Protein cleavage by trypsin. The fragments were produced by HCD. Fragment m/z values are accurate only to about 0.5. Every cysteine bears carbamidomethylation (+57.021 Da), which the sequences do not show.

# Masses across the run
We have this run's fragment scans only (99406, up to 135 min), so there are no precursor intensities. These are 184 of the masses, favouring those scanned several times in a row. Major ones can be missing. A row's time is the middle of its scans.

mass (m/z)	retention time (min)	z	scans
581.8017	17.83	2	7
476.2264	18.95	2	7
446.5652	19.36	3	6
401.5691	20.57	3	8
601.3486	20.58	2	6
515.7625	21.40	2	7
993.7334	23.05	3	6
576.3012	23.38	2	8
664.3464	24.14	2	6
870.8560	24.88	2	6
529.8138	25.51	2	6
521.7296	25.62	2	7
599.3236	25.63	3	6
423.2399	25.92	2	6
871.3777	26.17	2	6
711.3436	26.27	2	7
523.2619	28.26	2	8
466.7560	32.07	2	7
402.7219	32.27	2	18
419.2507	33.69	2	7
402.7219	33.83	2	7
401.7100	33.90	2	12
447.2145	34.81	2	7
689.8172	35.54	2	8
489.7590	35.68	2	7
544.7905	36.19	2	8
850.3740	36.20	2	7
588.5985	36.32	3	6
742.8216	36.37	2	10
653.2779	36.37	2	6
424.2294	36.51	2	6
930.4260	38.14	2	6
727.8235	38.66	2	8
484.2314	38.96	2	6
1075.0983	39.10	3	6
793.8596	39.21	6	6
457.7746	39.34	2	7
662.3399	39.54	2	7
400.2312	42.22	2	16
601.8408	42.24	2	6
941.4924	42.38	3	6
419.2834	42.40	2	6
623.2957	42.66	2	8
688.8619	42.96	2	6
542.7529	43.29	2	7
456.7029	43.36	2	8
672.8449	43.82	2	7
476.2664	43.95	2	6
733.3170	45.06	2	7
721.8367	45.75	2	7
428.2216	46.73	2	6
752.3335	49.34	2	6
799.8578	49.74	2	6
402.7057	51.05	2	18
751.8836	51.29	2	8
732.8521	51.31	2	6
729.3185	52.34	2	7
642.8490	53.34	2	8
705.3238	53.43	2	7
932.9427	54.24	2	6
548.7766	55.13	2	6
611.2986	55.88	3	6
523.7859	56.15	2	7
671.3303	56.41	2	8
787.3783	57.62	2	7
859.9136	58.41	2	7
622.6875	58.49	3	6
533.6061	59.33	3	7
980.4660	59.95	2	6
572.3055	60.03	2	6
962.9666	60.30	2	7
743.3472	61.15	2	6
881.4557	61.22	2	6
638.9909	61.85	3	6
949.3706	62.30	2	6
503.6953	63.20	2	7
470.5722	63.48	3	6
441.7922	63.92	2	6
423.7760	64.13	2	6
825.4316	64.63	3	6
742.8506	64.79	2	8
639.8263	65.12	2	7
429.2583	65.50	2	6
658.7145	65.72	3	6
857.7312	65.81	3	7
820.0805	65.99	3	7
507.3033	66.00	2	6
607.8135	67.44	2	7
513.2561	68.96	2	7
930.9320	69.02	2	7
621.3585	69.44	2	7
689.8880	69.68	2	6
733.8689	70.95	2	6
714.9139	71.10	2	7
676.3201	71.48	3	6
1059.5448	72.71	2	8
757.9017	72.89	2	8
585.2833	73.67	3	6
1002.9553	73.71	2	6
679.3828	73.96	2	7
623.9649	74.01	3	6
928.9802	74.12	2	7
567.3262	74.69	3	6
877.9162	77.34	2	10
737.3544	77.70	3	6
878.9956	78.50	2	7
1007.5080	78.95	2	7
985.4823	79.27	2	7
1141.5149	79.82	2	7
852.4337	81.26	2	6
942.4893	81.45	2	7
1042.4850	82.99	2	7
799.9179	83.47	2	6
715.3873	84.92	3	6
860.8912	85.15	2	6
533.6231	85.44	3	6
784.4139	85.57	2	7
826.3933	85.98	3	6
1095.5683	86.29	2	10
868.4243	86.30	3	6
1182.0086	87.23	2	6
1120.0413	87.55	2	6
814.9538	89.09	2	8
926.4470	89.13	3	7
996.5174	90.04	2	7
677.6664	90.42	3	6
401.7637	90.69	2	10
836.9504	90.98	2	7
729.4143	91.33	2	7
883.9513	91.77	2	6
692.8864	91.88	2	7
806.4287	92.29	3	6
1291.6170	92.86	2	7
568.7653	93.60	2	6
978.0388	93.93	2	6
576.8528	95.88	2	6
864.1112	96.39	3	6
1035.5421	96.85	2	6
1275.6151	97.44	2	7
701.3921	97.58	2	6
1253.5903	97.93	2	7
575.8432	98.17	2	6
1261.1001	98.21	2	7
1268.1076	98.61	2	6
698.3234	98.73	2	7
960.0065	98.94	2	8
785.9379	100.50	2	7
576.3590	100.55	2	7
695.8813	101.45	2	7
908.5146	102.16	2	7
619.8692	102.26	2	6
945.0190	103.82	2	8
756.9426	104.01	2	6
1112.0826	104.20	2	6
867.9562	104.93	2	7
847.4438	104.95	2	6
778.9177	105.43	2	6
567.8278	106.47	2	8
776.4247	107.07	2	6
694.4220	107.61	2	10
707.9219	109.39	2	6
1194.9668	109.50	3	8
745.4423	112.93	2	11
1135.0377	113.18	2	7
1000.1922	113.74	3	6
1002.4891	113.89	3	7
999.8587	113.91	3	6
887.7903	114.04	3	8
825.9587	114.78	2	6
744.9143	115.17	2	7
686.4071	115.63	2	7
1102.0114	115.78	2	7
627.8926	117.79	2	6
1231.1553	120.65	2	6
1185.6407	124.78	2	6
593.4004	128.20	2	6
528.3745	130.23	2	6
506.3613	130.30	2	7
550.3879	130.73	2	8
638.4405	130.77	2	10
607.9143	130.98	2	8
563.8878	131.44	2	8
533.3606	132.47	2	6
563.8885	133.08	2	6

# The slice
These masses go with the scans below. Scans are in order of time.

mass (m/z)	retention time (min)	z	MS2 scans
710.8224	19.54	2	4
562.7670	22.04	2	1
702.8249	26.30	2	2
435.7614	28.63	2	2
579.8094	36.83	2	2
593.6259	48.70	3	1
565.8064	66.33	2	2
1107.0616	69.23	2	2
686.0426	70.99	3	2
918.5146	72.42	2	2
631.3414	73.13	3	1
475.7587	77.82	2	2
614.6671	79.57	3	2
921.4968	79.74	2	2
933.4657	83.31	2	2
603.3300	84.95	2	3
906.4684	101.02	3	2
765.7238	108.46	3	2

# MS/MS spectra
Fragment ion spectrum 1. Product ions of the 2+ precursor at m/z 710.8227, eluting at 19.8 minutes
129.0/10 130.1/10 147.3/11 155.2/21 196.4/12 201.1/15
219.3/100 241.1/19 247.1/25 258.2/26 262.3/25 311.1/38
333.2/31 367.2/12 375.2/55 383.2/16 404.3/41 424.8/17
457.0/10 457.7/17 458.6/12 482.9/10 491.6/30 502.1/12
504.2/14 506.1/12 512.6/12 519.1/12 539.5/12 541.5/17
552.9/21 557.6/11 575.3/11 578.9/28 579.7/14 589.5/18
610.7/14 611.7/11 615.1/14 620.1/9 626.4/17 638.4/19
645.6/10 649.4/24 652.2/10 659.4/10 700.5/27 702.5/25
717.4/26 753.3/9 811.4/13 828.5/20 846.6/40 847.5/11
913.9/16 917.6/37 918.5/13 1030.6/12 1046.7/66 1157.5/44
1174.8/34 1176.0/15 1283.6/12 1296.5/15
Potential peptides:
1. M[Oxidation]VQEAEQNAAADK 99%
Fragment matches:
| m/z | ion |
|---|---|
| 130.1 | y1-NH3+ |
| 147.3 | y1+ |
| 219.3 | a2+ |
| 247.1 | b2+ |
| 262.3 | y2+ |
| 333.2 | y3+ |
| 375.2 | b3+ |
| 404.3 | y4+ |
| 504.2 | b4+ |
| 575.3 | b5+ |
| 589.5 | y6+ |
| 700.5 | y7-NH3+ |
| 717.4 | y7+ |
| 828.5 | y8-H2O+ |
| 846.6 | y8+ |
| 847.5 | y8+ isotope |
| 917.6 | y9+ |
| 918.5 | y9+ isotope |
| 1046.7 | y10+ |
| 1174.8 | y11+ |
| 1176.0 | y11+ isotope |

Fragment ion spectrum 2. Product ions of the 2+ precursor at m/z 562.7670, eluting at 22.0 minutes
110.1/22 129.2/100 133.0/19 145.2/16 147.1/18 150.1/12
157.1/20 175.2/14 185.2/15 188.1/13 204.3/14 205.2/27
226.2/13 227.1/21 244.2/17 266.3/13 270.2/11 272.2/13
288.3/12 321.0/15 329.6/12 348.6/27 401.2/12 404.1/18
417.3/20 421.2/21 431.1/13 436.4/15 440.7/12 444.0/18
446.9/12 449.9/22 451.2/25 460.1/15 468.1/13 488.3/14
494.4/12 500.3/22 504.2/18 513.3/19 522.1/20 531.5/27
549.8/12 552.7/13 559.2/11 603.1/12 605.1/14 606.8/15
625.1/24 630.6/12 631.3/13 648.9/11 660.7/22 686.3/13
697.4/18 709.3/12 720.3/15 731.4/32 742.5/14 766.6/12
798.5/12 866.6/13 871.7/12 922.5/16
Potential peptides: no confident match

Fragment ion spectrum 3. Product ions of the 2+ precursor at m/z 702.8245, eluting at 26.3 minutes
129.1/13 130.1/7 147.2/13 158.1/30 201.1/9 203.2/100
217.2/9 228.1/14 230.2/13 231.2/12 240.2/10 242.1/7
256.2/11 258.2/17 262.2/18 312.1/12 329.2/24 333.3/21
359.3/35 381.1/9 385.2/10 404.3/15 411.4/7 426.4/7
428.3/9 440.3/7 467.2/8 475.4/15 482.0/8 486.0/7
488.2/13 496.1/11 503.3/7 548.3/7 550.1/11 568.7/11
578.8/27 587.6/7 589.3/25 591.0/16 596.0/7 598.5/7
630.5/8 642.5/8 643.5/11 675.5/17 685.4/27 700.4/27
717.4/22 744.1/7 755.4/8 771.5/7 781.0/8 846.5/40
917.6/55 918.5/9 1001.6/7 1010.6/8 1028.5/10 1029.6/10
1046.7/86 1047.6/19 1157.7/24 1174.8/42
Against scan 1, the neutral mass is about 16.00 Da lighter. Shared peaks include that scan's y3+, y4+, y6+, y7+, y8+, y9+, y10+ and y11+. Shifted by that mass: that scan's b2+ to 231.2, b3+ to 359.3, b4+ to 488.2.
Potential peptides:
1. MVQEAEQNAAADK 99%
Fragment matches:
| m/z | ion |
|---|---|
| 147.2 | y1+ |
| 203.2 | a2+ |
| 231.2 | b2+ |
| 262.2 | y2+ |
| 333.3 | y3+ |
| 359.3 | b3+ |
| 404.3 | y4+ |
| 475.4 | y5+ |
| 488.2 | b4+ |
| 589.3 | y6+ |
| 700.4 | y7-NH3+ |
| 717.4 | y7+ |
| 846.5 | y8+ |
| 917.6 | y9+ |
| 918.5 | y9+ isotope |
| 1001.6 | b9+ |
| 1046.7 | y10+ |
| 1047.6 | y10+ isotope |
| 1174.8 | y11+ |

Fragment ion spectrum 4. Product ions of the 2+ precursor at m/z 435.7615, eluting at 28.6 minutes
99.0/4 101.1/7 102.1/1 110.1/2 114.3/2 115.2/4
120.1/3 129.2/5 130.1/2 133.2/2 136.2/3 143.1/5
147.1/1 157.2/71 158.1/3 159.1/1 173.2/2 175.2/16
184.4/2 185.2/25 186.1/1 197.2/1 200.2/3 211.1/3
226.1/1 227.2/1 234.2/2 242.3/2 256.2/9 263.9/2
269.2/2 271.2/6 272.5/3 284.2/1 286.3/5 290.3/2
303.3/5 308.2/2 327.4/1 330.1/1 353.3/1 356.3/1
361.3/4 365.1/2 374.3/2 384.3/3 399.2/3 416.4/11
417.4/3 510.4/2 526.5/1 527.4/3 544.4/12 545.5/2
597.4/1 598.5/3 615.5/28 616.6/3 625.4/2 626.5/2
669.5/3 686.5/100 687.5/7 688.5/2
Potential peptides:
1. AIAAQIQR 99%
Fragment matches:
| m/z | ion |
|---|---|
| 157.2 | a2+ or y1-H2O+ |
| 175.2 | y1+ |
| 185.2 | b2+ |
| 256.2 | b3+ |
| 286.3 | y2-NH3+ |
| 303.3 | y2+ |
| 399.2 | y3-NH3+ |
| 416.4 | y3+ |
| 417.4 | y3+ isotope |
| 527.4 | y4-NH3+ |
| 544.4 | y4+ |
| 545.5 | y4+ isotope |
| 598.5 | y5-NH3+ |
| 615.5 | y5+ |
| 616.6 | y5+ isotope |
| 669.5 | y6-NH3+ |
| 686.5 | y6+ |
| 687.5 | y6+ isotope |

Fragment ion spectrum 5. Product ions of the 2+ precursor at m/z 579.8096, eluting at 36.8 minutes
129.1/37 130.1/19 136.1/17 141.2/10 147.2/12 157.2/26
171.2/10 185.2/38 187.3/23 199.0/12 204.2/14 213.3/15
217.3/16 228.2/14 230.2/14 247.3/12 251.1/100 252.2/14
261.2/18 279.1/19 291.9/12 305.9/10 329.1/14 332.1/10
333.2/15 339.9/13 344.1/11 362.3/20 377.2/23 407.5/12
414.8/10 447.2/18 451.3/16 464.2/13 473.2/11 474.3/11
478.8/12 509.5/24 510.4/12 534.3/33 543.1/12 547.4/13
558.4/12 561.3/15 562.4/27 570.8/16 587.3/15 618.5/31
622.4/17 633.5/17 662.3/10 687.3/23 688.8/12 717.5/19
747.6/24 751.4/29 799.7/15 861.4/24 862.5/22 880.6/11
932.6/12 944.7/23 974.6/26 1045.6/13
Potential peptides:
1. IALNNVSGGEGK 99%
Fragment matches:
| m/z | ion |
|---|---|
| 129.1 | y1-H2O+ |
| 147.2 | y1+ |
| 157.2 | a2+ |
| 185.2 | b2+ |
| 204.2 | y2+ |
| 333.2 | y3+ |
| 447.2 | y5+ |
| 509.5 | b5-NH3+ |
| 534.3 | y6+ |
| 570.8 | p-H2O++ |
| 633.5 | y7+ |
| 747.6 | y8+ |
| 751.4 | b8-H2O+ |
| 861.4 | y9+ |
| 974.6 | y10+ |
| 1045.6 | y11+ |

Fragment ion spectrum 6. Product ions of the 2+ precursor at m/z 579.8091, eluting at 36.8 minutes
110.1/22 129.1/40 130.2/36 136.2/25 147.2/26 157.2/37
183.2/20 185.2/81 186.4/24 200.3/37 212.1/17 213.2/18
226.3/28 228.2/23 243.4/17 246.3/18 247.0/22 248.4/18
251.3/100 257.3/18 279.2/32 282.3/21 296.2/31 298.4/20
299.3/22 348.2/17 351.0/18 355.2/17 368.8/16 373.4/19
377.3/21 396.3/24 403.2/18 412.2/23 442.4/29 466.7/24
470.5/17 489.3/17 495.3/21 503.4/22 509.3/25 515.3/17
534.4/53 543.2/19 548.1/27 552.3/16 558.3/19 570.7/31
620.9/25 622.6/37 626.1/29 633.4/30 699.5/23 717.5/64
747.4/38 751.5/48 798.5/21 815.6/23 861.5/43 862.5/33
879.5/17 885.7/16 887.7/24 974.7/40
Same precursor as scan 5 and at about the same time. The peaks in common include that scan's b2+, y1+, y6+, y7+, y8+, y9+ and y10+.
Potential peptides:
1. IALNNVSGGEGK 99%
Fragment matches:
| m/z | ion |
|---|---|
| 129.1 | y1-H2O+ |
| 147.2 | y1+ |
| 157.2 | a2+ |
| 185.2 | b2+ |
| 298.4 | b3+ |
| 412.2 | b4+ |
| 509.3 | b5-NH3+ |
| 534.4 | y6+ |
| 570.7 | p-H2O++ |
| 633.4 | y7+ |
| 747.4 | y8+ |
| 751.5 | b8-H2O+ |
| 798.5 | a9+ |
| 861.5 | y9+ |
| 974.7 | y10+ |

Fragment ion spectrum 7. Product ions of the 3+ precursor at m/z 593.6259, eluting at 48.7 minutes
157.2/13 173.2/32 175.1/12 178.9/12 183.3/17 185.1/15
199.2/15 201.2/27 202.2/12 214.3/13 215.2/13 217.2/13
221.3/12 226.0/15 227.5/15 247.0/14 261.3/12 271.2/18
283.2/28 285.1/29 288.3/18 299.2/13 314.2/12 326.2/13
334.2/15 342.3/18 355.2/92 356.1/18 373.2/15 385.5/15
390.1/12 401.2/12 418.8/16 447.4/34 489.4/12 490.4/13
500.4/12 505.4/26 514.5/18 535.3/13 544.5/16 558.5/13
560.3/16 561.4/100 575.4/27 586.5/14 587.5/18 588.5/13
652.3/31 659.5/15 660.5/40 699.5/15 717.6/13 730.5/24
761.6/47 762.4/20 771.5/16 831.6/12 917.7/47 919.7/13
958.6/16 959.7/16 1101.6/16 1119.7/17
Potential peptides:
1. FYGHM[Oxidation]PIGVTVNSQGR 99%
Fragment matches:
| m/z | ion |
|---|---|
| 214.3 | y2-H2O+ |
| 342.3 | y3-H2O+ |
| 447.4 | y4+ |
| 505.4 | b4+ |
| 561.4 | y5+ |
| 652.3 | b5+ |
| 660.5 | y6+ |
| 761.6 | y7+ |
| 917.7 | y9+ |
| 919.7 | b8+ |
| 1101.6 | b10-H2O+ |
| 1119.7 | b10+ |

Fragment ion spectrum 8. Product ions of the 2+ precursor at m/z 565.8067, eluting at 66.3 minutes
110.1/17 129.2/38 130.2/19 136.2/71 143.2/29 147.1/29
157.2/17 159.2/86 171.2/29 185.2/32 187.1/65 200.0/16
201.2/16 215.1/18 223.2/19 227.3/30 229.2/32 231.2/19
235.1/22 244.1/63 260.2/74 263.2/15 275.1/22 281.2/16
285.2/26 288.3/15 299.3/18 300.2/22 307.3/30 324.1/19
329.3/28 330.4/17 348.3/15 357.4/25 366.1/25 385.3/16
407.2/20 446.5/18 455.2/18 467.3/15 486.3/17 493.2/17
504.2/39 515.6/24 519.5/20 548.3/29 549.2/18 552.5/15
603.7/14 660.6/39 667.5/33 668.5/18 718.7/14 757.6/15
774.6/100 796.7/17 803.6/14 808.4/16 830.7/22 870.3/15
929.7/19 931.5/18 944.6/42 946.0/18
Potential peptides:
1. DAGINTIADLK 99%
Fragment matches:
| m/z | ion |
|---|---|
| 129.2 | y1-H2O+ |
| 147.1 | y1+ |
| 159.2 | a2+ |
| 187.1 | b2+ |
| 244.1 | b3+ |
| 260.2 | y2+ |
| 329.3 | a4+ |
| 357.4 | b4+ or y3-H2O+ |
| 446.5 | y4+ |
| 660.6 | y6+ |
| 774.6 | y7+ |
| 944.6 | y9+ |

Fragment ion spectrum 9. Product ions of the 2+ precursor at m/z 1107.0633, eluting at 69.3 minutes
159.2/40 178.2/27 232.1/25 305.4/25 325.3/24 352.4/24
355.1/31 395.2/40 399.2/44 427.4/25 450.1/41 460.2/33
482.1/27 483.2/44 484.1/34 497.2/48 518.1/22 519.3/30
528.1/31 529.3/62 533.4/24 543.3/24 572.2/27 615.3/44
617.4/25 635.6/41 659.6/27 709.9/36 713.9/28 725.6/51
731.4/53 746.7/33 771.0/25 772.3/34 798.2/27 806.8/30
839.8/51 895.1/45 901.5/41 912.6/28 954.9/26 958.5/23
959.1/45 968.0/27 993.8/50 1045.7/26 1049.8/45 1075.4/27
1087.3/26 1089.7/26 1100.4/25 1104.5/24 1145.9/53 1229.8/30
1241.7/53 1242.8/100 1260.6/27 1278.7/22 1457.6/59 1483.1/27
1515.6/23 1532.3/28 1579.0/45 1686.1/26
Potential peptides: no reliable match

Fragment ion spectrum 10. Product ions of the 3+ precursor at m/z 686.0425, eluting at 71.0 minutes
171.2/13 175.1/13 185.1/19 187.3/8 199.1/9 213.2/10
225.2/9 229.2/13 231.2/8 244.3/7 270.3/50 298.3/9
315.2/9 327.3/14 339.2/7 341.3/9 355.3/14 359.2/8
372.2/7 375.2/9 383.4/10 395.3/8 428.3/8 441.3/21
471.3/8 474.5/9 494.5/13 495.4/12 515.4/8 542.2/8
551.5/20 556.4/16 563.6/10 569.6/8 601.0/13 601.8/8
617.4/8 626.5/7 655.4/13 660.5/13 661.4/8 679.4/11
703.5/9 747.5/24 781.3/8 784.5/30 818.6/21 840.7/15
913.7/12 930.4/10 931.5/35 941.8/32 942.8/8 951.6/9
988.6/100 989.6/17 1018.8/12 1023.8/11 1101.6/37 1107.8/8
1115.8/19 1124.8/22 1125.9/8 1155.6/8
Potential peptides:
1. RGELIGTLTPSLASGTNVNR 99%
Fragment matches:
| m/z | ion |
|---|---|
| 175.1 | y1+ |
| 315.2 | a3+ |
| 551.5 | b5-H2O+ |
| 563.6 | b11++ |
| 569.6 | b5+ |
| 626.5 | b6+ |
| 655.4 | b13++ |
| 660.5 | y6+ |
| 747.5 | y7+ |
| 818.6 | y8+ |
| 840.7 | b8+ |
| 931.5 | y9+ |
| 941.8 | b9+ or b19++ |
| 1018.8 | y10+ |
| 1107.8 | b11-H2O+ |
| 1115.8 | y11+ |

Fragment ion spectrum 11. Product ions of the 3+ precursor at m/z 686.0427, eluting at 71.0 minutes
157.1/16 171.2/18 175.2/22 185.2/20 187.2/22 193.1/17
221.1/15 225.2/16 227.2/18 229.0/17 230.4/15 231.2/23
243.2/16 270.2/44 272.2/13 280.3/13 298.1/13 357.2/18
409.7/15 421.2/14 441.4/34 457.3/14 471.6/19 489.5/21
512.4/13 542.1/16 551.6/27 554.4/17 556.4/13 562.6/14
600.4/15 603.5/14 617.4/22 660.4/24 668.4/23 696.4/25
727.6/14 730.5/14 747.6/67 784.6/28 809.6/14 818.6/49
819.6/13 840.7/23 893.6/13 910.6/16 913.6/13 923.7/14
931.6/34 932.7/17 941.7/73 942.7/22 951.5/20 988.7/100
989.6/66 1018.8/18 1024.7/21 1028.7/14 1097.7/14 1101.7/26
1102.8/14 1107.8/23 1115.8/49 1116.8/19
Same precursor as scan 10 and at about the same time. The peaks in common include scan 10's b8+, y1+, y6+, y7+, y8+, y9+, y10+ and y11+.
Potential peptides:
1. RGELIGTLTPSLASGTNVNR 99%
Fragment matches:
| m/z | ion |
|---|---|
| 175.2 | y1+ |
| 229.0 | b4++ |
| 272.2 | y2-NH3+ |
| 421.2 | b8++ |
| 471.6 | b9++ |
| 554.4 | b11-H2O++ |
| 603.5 | y5+ |
| 660.4 | y6+ |
| 727.6 | b7+ or b15++ |
| 730.5 | y7-NH3+ |
| 747.6 | y7+ |
| 818.6 | y8+ |
| 819.6 | y8+ isotope |
| 840.7 | b8+ |
| 923.7 | b9-H2O+ |
| 931.6 | y9+ |
| 932.7 | y9+ isotope |
| 941.7 | b19++ or b9+ |
| 1018.8 | y10+ |
| 1107.8 | b11-H2O+ |
| 1115.8 | y11+ |
| 1116.8 | y11+ isotope |

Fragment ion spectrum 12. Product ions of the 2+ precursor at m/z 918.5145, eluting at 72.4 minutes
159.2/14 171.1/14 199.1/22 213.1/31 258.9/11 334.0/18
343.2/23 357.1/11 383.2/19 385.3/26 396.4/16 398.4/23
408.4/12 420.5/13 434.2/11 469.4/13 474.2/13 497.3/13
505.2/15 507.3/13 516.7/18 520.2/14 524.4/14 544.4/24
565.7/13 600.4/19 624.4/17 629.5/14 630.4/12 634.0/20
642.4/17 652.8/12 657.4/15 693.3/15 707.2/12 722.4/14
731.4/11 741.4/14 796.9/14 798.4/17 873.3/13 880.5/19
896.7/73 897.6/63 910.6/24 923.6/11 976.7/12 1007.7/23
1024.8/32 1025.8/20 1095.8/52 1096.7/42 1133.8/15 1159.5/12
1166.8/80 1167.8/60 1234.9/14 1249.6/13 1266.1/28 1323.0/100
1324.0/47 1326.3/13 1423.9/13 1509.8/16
Potential peptides:
1. LLTSVGVAAQPVVEEAPR 90%
Fragment matches:
| m/z | ion |
|---|---|
| 343.2 | y3+ |
| 741.4 | b8+ |
| 896.7 | y8+ |
| 923.6 | b10-NH3+ |
| 1007.7 | y9-NH3+ |
| 1024.8 | y9+ |
| 1025.8 | y9+ isotope |
| 1095.8 | y10+ |
| 1096.7 | y10+ isotope |
| 1166.8 | y11+ |
| 1167.8 | y11+ isotope |
| 1266.1 | y12+ |
| 1323.0 | y13+ |
| 1324.0 | y13+ isotope |

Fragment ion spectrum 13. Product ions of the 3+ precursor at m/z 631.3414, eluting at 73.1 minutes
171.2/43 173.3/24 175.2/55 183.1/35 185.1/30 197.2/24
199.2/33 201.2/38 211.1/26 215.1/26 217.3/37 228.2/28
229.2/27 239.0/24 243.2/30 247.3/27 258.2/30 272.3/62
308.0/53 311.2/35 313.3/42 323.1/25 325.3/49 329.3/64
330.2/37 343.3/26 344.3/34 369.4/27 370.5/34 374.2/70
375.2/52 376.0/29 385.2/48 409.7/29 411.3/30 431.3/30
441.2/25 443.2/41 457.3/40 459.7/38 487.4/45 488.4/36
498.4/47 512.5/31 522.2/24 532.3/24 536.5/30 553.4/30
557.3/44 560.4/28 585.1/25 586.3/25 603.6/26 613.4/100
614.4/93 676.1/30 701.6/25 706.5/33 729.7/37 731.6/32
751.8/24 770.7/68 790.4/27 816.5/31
Potential peptides:
1. LTDAGHQVNNVEVIARR 99%
Fragment matches:
| m/z | ion |
|---|---|
| 175.2 | y1+ |
| 197.2 | b2-H2O+ |
| 215.1 | b2+ |
| 258.2 | y4++ |
| 560.4 | y15+++ |

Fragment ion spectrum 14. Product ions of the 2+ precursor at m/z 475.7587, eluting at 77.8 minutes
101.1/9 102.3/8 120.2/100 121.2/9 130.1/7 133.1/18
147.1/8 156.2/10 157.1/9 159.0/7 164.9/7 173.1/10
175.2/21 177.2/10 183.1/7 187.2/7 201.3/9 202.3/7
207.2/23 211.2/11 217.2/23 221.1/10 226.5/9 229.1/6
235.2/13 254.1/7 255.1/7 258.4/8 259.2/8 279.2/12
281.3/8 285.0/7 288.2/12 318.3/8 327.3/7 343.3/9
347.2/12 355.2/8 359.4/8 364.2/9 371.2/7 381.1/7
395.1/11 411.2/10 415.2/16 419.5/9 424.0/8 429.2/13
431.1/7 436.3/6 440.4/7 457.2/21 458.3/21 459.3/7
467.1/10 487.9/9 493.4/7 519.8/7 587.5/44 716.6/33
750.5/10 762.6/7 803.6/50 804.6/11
Potential peptides:
1. FSELWLR 80%
Fragment matches:
| m/z | ion |
|---|---|
| 159.0 | Imm-W |
| 175.2 | y1+ |
| 207.2 | a2+ |
| 217.2 | b2-H2O+ |
| 235.2 | b2+ |
| 288.2 | y2+ |
| 364.2 | b3+ |
| 467.1 | p-H2O++ |
| 587.5 | y4+ |
| 716.6 | y5+ |
| 803.6 | y6+ |
| 804.6 | y6+ isotope |

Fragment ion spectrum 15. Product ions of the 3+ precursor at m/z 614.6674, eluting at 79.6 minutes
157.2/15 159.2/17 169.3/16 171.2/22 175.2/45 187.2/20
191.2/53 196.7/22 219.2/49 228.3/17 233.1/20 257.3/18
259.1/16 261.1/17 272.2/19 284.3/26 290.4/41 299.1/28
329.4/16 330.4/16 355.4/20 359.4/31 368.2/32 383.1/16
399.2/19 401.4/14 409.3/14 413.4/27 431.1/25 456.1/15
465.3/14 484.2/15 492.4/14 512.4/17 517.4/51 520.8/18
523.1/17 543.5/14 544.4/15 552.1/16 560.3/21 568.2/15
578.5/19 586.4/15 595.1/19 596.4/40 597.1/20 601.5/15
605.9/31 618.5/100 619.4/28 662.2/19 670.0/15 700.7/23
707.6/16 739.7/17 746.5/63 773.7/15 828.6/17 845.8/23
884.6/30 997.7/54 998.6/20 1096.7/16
Potential peptides:
1. FAALSAHDALVQTSAALR 99%
Fragment matches:
| m/z | ion |
|---|---|
| 157.2 | y1-H2O+ |
| 175.2 | y1+ |
| 191.2 | a2+ |
| 219.2 | b2+ |
| 290.4 | b3+ |
| 359.4 | y3+ |
| 413.4 | y4-NH3+ |
| 517.4 | y5+ |
| 543.5 | b6-H2O+ |
| 601.5 | y6-NH3+ |
| 618.5 | y6+ |
| 619.4 | y6+ isotope |
| 746.5 | y7+ |
| 828.6 | y8-NH3+ |
| 845.8 | y8+ |
| 884.6 | b9+ |
| 997.7 | b10+ |
| 998.6 | b10+ isotope |
| 1096.7 | b11+ |

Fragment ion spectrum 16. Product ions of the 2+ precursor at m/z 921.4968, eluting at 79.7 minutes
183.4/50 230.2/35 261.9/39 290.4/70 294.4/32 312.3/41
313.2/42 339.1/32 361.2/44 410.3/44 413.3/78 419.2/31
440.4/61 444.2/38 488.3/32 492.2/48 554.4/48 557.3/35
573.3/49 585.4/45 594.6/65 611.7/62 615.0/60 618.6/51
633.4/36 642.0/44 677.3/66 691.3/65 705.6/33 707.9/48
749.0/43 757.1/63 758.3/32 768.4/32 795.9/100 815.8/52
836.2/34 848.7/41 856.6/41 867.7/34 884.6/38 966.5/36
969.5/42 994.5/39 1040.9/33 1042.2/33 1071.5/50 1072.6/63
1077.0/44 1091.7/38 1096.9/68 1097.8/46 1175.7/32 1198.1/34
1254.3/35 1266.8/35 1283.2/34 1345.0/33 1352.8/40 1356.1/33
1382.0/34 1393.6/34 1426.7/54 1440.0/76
The same neutral mass as scan 15, at another charge and at about the same time. Shared peaks include that scan's b3+, b9+, b11+ and y6+.
Potential peptides:
1. FAALSAHDALVQTSAALR 90%
Fragment matches:
| m/z | ion |
|---|---|
| 290.4 | b3+ |
| 573.3 | y11++ |
| 618.6 | y6+ |
| 677.3 | y13++ |
| 884.6 | b9+ |
| 1096.9 | b11+ |
| 1097.8 | b11+ isotope |
| 1352.8 | y13+ |
| 1440.0 | y14+ |

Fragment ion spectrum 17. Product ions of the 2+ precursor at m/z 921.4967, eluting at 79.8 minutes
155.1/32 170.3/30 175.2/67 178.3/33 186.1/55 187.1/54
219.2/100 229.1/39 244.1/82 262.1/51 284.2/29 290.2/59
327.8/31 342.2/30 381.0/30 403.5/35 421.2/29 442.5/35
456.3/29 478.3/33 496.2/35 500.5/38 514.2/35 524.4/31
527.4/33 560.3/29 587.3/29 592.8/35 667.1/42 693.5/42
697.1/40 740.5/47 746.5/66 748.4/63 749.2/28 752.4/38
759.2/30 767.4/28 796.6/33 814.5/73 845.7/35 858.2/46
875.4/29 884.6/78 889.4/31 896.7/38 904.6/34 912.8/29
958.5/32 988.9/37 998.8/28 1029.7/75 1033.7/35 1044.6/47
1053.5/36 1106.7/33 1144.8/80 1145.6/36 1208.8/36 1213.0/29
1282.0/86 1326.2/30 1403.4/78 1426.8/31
The same neutral mass as scan 15, at another charge and at about the same time. Recurring here: that scan's b2+, b3+, b9+, y1+, y7+ and y8+.
Potential peptides:
1. FAALSAHDALVQTSAALR 99%
Fragment matches:
| m/z | ion |
|---|---|
| 175.2 | y1+ |
| 219.2 | b2+ |
| 290.2 | b3+ |
| 746.5 | y7+ |
| 845.7 | y8+ |
| 884.6 | b9+ |
| 912.8 | p-H2O++ |
| 1029.7 | y10+ |
| 1144.8 | y11+ |
| 1145.6 | y11+ isotope |
| 1282.0 | y12+ |

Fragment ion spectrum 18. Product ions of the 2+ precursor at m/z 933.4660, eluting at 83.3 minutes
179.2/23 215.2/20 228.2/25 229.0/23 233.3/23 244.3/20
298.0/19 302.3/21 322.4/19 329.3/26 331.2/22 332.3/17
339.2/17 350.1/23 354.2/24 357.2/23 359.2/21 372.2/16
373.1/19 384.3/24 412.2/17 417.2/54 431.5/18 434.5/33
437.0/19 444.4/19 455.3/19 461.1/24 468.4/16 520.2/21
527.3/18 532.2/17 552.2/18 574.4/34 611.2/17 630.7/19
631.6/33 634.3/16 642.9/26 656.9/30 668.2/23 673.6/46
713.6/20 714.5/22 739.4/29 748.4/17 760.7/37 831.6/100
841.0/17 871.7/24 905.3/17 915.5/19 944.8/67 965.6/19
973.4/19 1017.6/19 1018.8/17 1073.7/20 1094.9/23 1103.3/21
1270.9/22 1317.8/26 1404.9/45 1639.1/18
Potential peptides:
1. LNSFSDEELASVQAVTR 99%
Fragment matches:
| m/z | ion |
|---|---|
| 228.2 | b2+ |
| 434.5 | a4+ |
| 444.4 | b4-H2O+ |
| 574.4 | y5+ |
| 673.6 | y6+ |
| 760.7 | y7+ |
| 831.6 | y8+ |
| 944.8 | y9+ |
| 1017.6 | b9-H2O+ |
| 1073.7 | y10+ |
| 1317.8 | y12+ |
| 1404.9 | y13+ |

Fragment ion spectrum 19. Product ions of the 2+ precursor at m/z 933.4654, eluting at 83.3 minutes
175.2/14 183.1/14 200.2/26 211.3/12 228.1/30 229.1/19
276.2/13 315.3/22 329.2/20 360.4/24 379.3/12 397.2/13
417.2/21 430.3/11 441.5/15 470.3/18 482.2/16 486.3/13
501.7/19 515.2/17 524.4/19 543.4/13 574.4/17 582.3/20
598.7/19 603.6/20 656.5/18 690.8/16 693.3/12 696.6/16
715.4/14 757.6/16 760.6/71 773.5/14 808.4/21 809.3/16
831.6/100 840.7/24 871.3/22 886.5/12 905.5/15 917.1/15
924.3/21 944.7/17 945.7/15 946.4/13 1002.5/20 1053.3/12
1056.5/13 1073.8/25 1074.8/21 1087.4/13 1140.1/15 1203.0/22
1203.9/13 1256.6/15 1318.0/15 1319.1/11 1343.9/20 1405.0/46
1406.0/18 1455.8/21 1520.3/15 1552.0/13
The same precursor as scan 18 and at about the same time. The peaks in common include scan 18's b2+, y5+, y7+, y8+, y9+, y10+, y12+ and y13+.
Potential peptides:
1. LNSFSDEELASVQAVTR 99%
Fragment matches:
| m/z | ion |
|---|---|
| 175.2 | y1+ |
| 200.2 | a2+ |
| 211.3 | b2-NH3+ |
| 228.1 | b2+ |
| 276.2 | y2+ |
| 315.3 | b3+ |
| 574.4 | y5+ |
| 656.5 | y6-NH3+ |
| 760.6 | y7+ |
| 831.6 | y8+ |
| 905.5 | b8-NH3+ |
| 944.7 | y9+ |
| 1073.8 | y10+ |
| 1074.8 | y10+ isotope |
| 1203.0 | y11+ |
| 1203.9 | y11+ isotope |
| 1318.0 | y12+ |
| 1319.1 | y12+ isotope |
| 1405.0 | y13+ |
| 1406.0 | y13+ isotope |
| 1552.0 | y14+ |

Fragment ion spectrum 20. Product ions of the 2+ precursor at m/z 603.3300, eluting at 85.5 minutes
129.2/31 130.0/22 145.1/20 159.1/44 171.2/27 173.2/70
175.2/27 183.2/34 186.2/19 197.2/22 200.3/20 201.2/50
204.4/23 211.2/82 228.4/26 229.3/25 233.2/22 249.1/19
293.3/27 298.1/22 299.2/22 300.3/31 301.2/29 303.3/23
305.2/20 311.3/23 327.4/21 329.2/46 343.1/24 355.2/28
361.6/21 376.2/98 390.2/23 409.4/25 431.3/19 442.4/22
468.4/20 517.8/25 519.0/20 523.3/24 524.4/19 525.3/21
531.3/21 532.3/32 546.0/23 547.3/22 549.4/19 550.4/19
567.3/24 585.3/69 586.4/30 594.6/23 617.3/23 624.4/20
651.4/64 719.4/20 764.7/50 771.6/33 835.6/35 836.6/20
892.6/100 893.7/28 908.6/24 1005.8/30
Potential peptides:
1. SLIGAIGAGFDGK 99%
Fragment matches:
| m/z | ion |
|---|---|
| 129.2 | y1-H2O+ |
| 173.2 | a2+ |
| 183.2 | b2-H2O+ |
| 186.2 | y2-H2O+ |
| 201.2 | b2+ |
| 204.4 | y2+ |
| 298.1 | y6++ |
| 442.4 | b5+ |
| 523.3 | y5+ |
| 651.4 | y7+ |
| 764.7 | y8+ |
| 835.6 | y9+ |
| 836.6 | y9+ isotope |
| 892.6 | y10+ |
| 893.7 | y10+ isotope |
| 1005.8 | y11+ |

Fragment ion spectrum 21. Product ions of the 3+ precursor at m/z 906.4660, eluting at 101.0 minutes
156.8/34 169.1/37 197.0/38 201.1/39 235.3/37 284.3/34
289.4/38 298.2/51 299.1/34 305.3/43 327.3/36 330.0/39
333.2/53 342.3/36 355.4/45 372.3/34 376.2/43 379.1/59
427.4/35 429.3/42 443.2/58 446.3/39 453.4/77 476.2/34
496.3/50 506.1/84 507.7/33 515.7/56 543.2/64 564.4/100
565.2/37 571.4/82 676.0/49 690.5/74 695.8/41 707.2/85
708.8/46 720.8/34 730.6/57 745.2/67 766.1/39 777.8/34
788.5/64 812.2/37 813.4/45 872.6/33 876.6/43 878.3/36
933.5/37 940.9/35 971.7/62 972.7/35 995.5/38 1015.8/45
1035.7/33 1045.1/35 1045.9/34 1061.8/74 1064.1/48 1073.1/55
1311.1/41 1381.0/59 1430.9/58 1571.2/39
Potential peptides: unknown

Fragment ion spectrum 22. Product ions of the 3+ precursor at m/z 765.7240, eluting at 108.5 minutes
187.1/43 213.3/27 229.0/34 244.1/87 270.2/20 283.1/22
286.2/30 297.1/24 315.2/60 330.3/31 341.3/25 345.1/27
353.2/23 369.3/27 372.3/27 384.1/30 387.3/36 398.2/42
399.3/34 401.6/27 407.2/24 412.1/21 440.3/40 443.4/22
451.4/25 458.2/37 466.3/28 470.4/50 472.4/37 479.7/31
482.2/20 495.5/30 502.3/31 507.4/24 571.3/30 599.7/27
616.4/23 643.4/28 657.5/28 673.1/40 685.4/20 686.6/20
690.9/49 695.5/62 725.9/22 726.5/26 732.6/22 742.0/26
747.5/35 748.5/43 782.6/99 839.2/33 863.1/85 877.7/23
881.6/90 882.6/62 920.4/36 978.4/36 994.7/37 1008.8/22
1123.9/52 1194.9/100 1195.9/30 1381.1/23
Potential peptides:
1. AGDVDLDSAASVAELVSAHLAQR 99%
Fragment matches:
| m/z | ion |
|---|---|
| 244.1 | b3+ |
| 286.2 | y2-NH3+ or b6++ |
| 440.3 | b5-H2O+ |
| 458.2 | b5+ |
| 571.3 | b6+ |
| 686.6 | b7+ |
| 690.9 | y13++ |
| 695.5 | y6+ |
| 726.5 | y14++ |
| 748.5 | b16-H2O++ |
| 782.6 | y7+ |
| 863.1 | y17++ |
| 881.6 | y8+ |
| 882.6 | y8+ isotope |
| 994.7 | y9+ |
| 1123.9 | y10+ |
| 1194.9 | y11+ |
| 1195.9 | y11+ isotope |
| 1381.1 | y13+ |

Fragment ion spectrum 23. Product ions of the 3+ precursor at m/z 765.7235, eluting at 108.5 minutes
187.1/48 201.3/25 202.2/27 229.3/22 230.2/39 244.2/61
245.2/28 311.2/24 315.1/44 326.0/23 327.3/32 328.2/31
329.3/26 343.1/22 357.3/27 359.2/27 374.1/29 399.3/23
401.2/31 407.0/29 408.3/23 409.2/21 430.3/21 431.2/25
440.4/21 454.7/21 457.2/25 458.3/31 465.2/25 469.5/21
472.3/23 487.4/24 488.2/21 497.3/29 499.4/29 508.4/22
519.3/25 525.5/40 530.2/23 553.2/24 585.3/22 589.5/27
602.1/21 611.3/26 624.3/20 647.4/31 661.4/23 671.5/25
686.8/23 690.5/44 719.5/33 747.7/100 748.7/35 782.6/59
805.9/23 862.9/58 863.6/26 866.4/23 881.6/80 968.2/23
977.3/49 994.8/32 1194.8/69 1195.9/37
The same precursor as scan 22 and at about the same time. The peaks in common include that scan's b3+, b5+, y7+, y8+, y9+, y11+ and y17++.
Potential peptides:
1. AGDVDLDSAASVAELVSAHLAQR 99%
Fragment matches:
| m/z | ion |
|---|---|
| 244.2 | b3+ |
| 343.1 | b4+ |
| 357.3 | y3-NH3+ |
| 399.3 | y11+++ |
| 430.3 | a5+ |
| 440.4 | b5-H2O+ |
| 458.3 | b5+ |
| 487.4 | y4+ |
| 647.4 | y12++ |
| 782.6 | y7+ |
| 805.9 | y16++ |
| 862.9 | y17++ |
| 881.6 | y8+ |
| 968.2 | y19-H2O++ |
| 977.3 | y19++ |
| 994.8 | y9+ |
| 1194.8 | y11+ |
| 1195.9 | y11+ isotope |

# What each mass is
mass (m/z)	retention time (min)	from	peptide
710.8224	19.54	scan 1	M[Oxidation]VQEAEQNAAADK
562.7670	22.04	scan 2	unknown
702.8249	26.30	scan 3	MVQEAEQNAAADK
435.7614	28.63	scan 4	AIAAQIQR
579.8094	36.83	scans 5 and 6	IALNNVSGGEGK
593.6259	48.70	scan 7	FYGHM[Oxidation]PIGVTVNSQGR
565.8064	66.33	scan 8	DAGINTIADLK
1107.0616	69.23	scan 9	unknown
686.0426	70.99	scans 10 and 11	RGELIGTLTPSLASGTNVNR
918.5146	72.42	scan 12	LLTSVGVAAQPVVEEAPR
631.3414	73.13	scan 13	LTDAGHQVNNVEVIARR
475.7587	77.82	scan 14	FSELWLR (uncertain)
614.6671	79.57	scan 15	FAALSAHDALVQTSAALR
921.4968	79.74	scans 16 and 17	FAALSAHDALVQTSAALR
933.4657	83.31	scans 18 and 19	LNSFSDEELASVQAVTR
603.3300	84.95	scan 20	SLIGAIGAGFDGK
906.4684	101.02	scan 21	unknown
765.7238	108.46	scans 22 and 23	AGDVDLDSAASVAELVSAHLAQR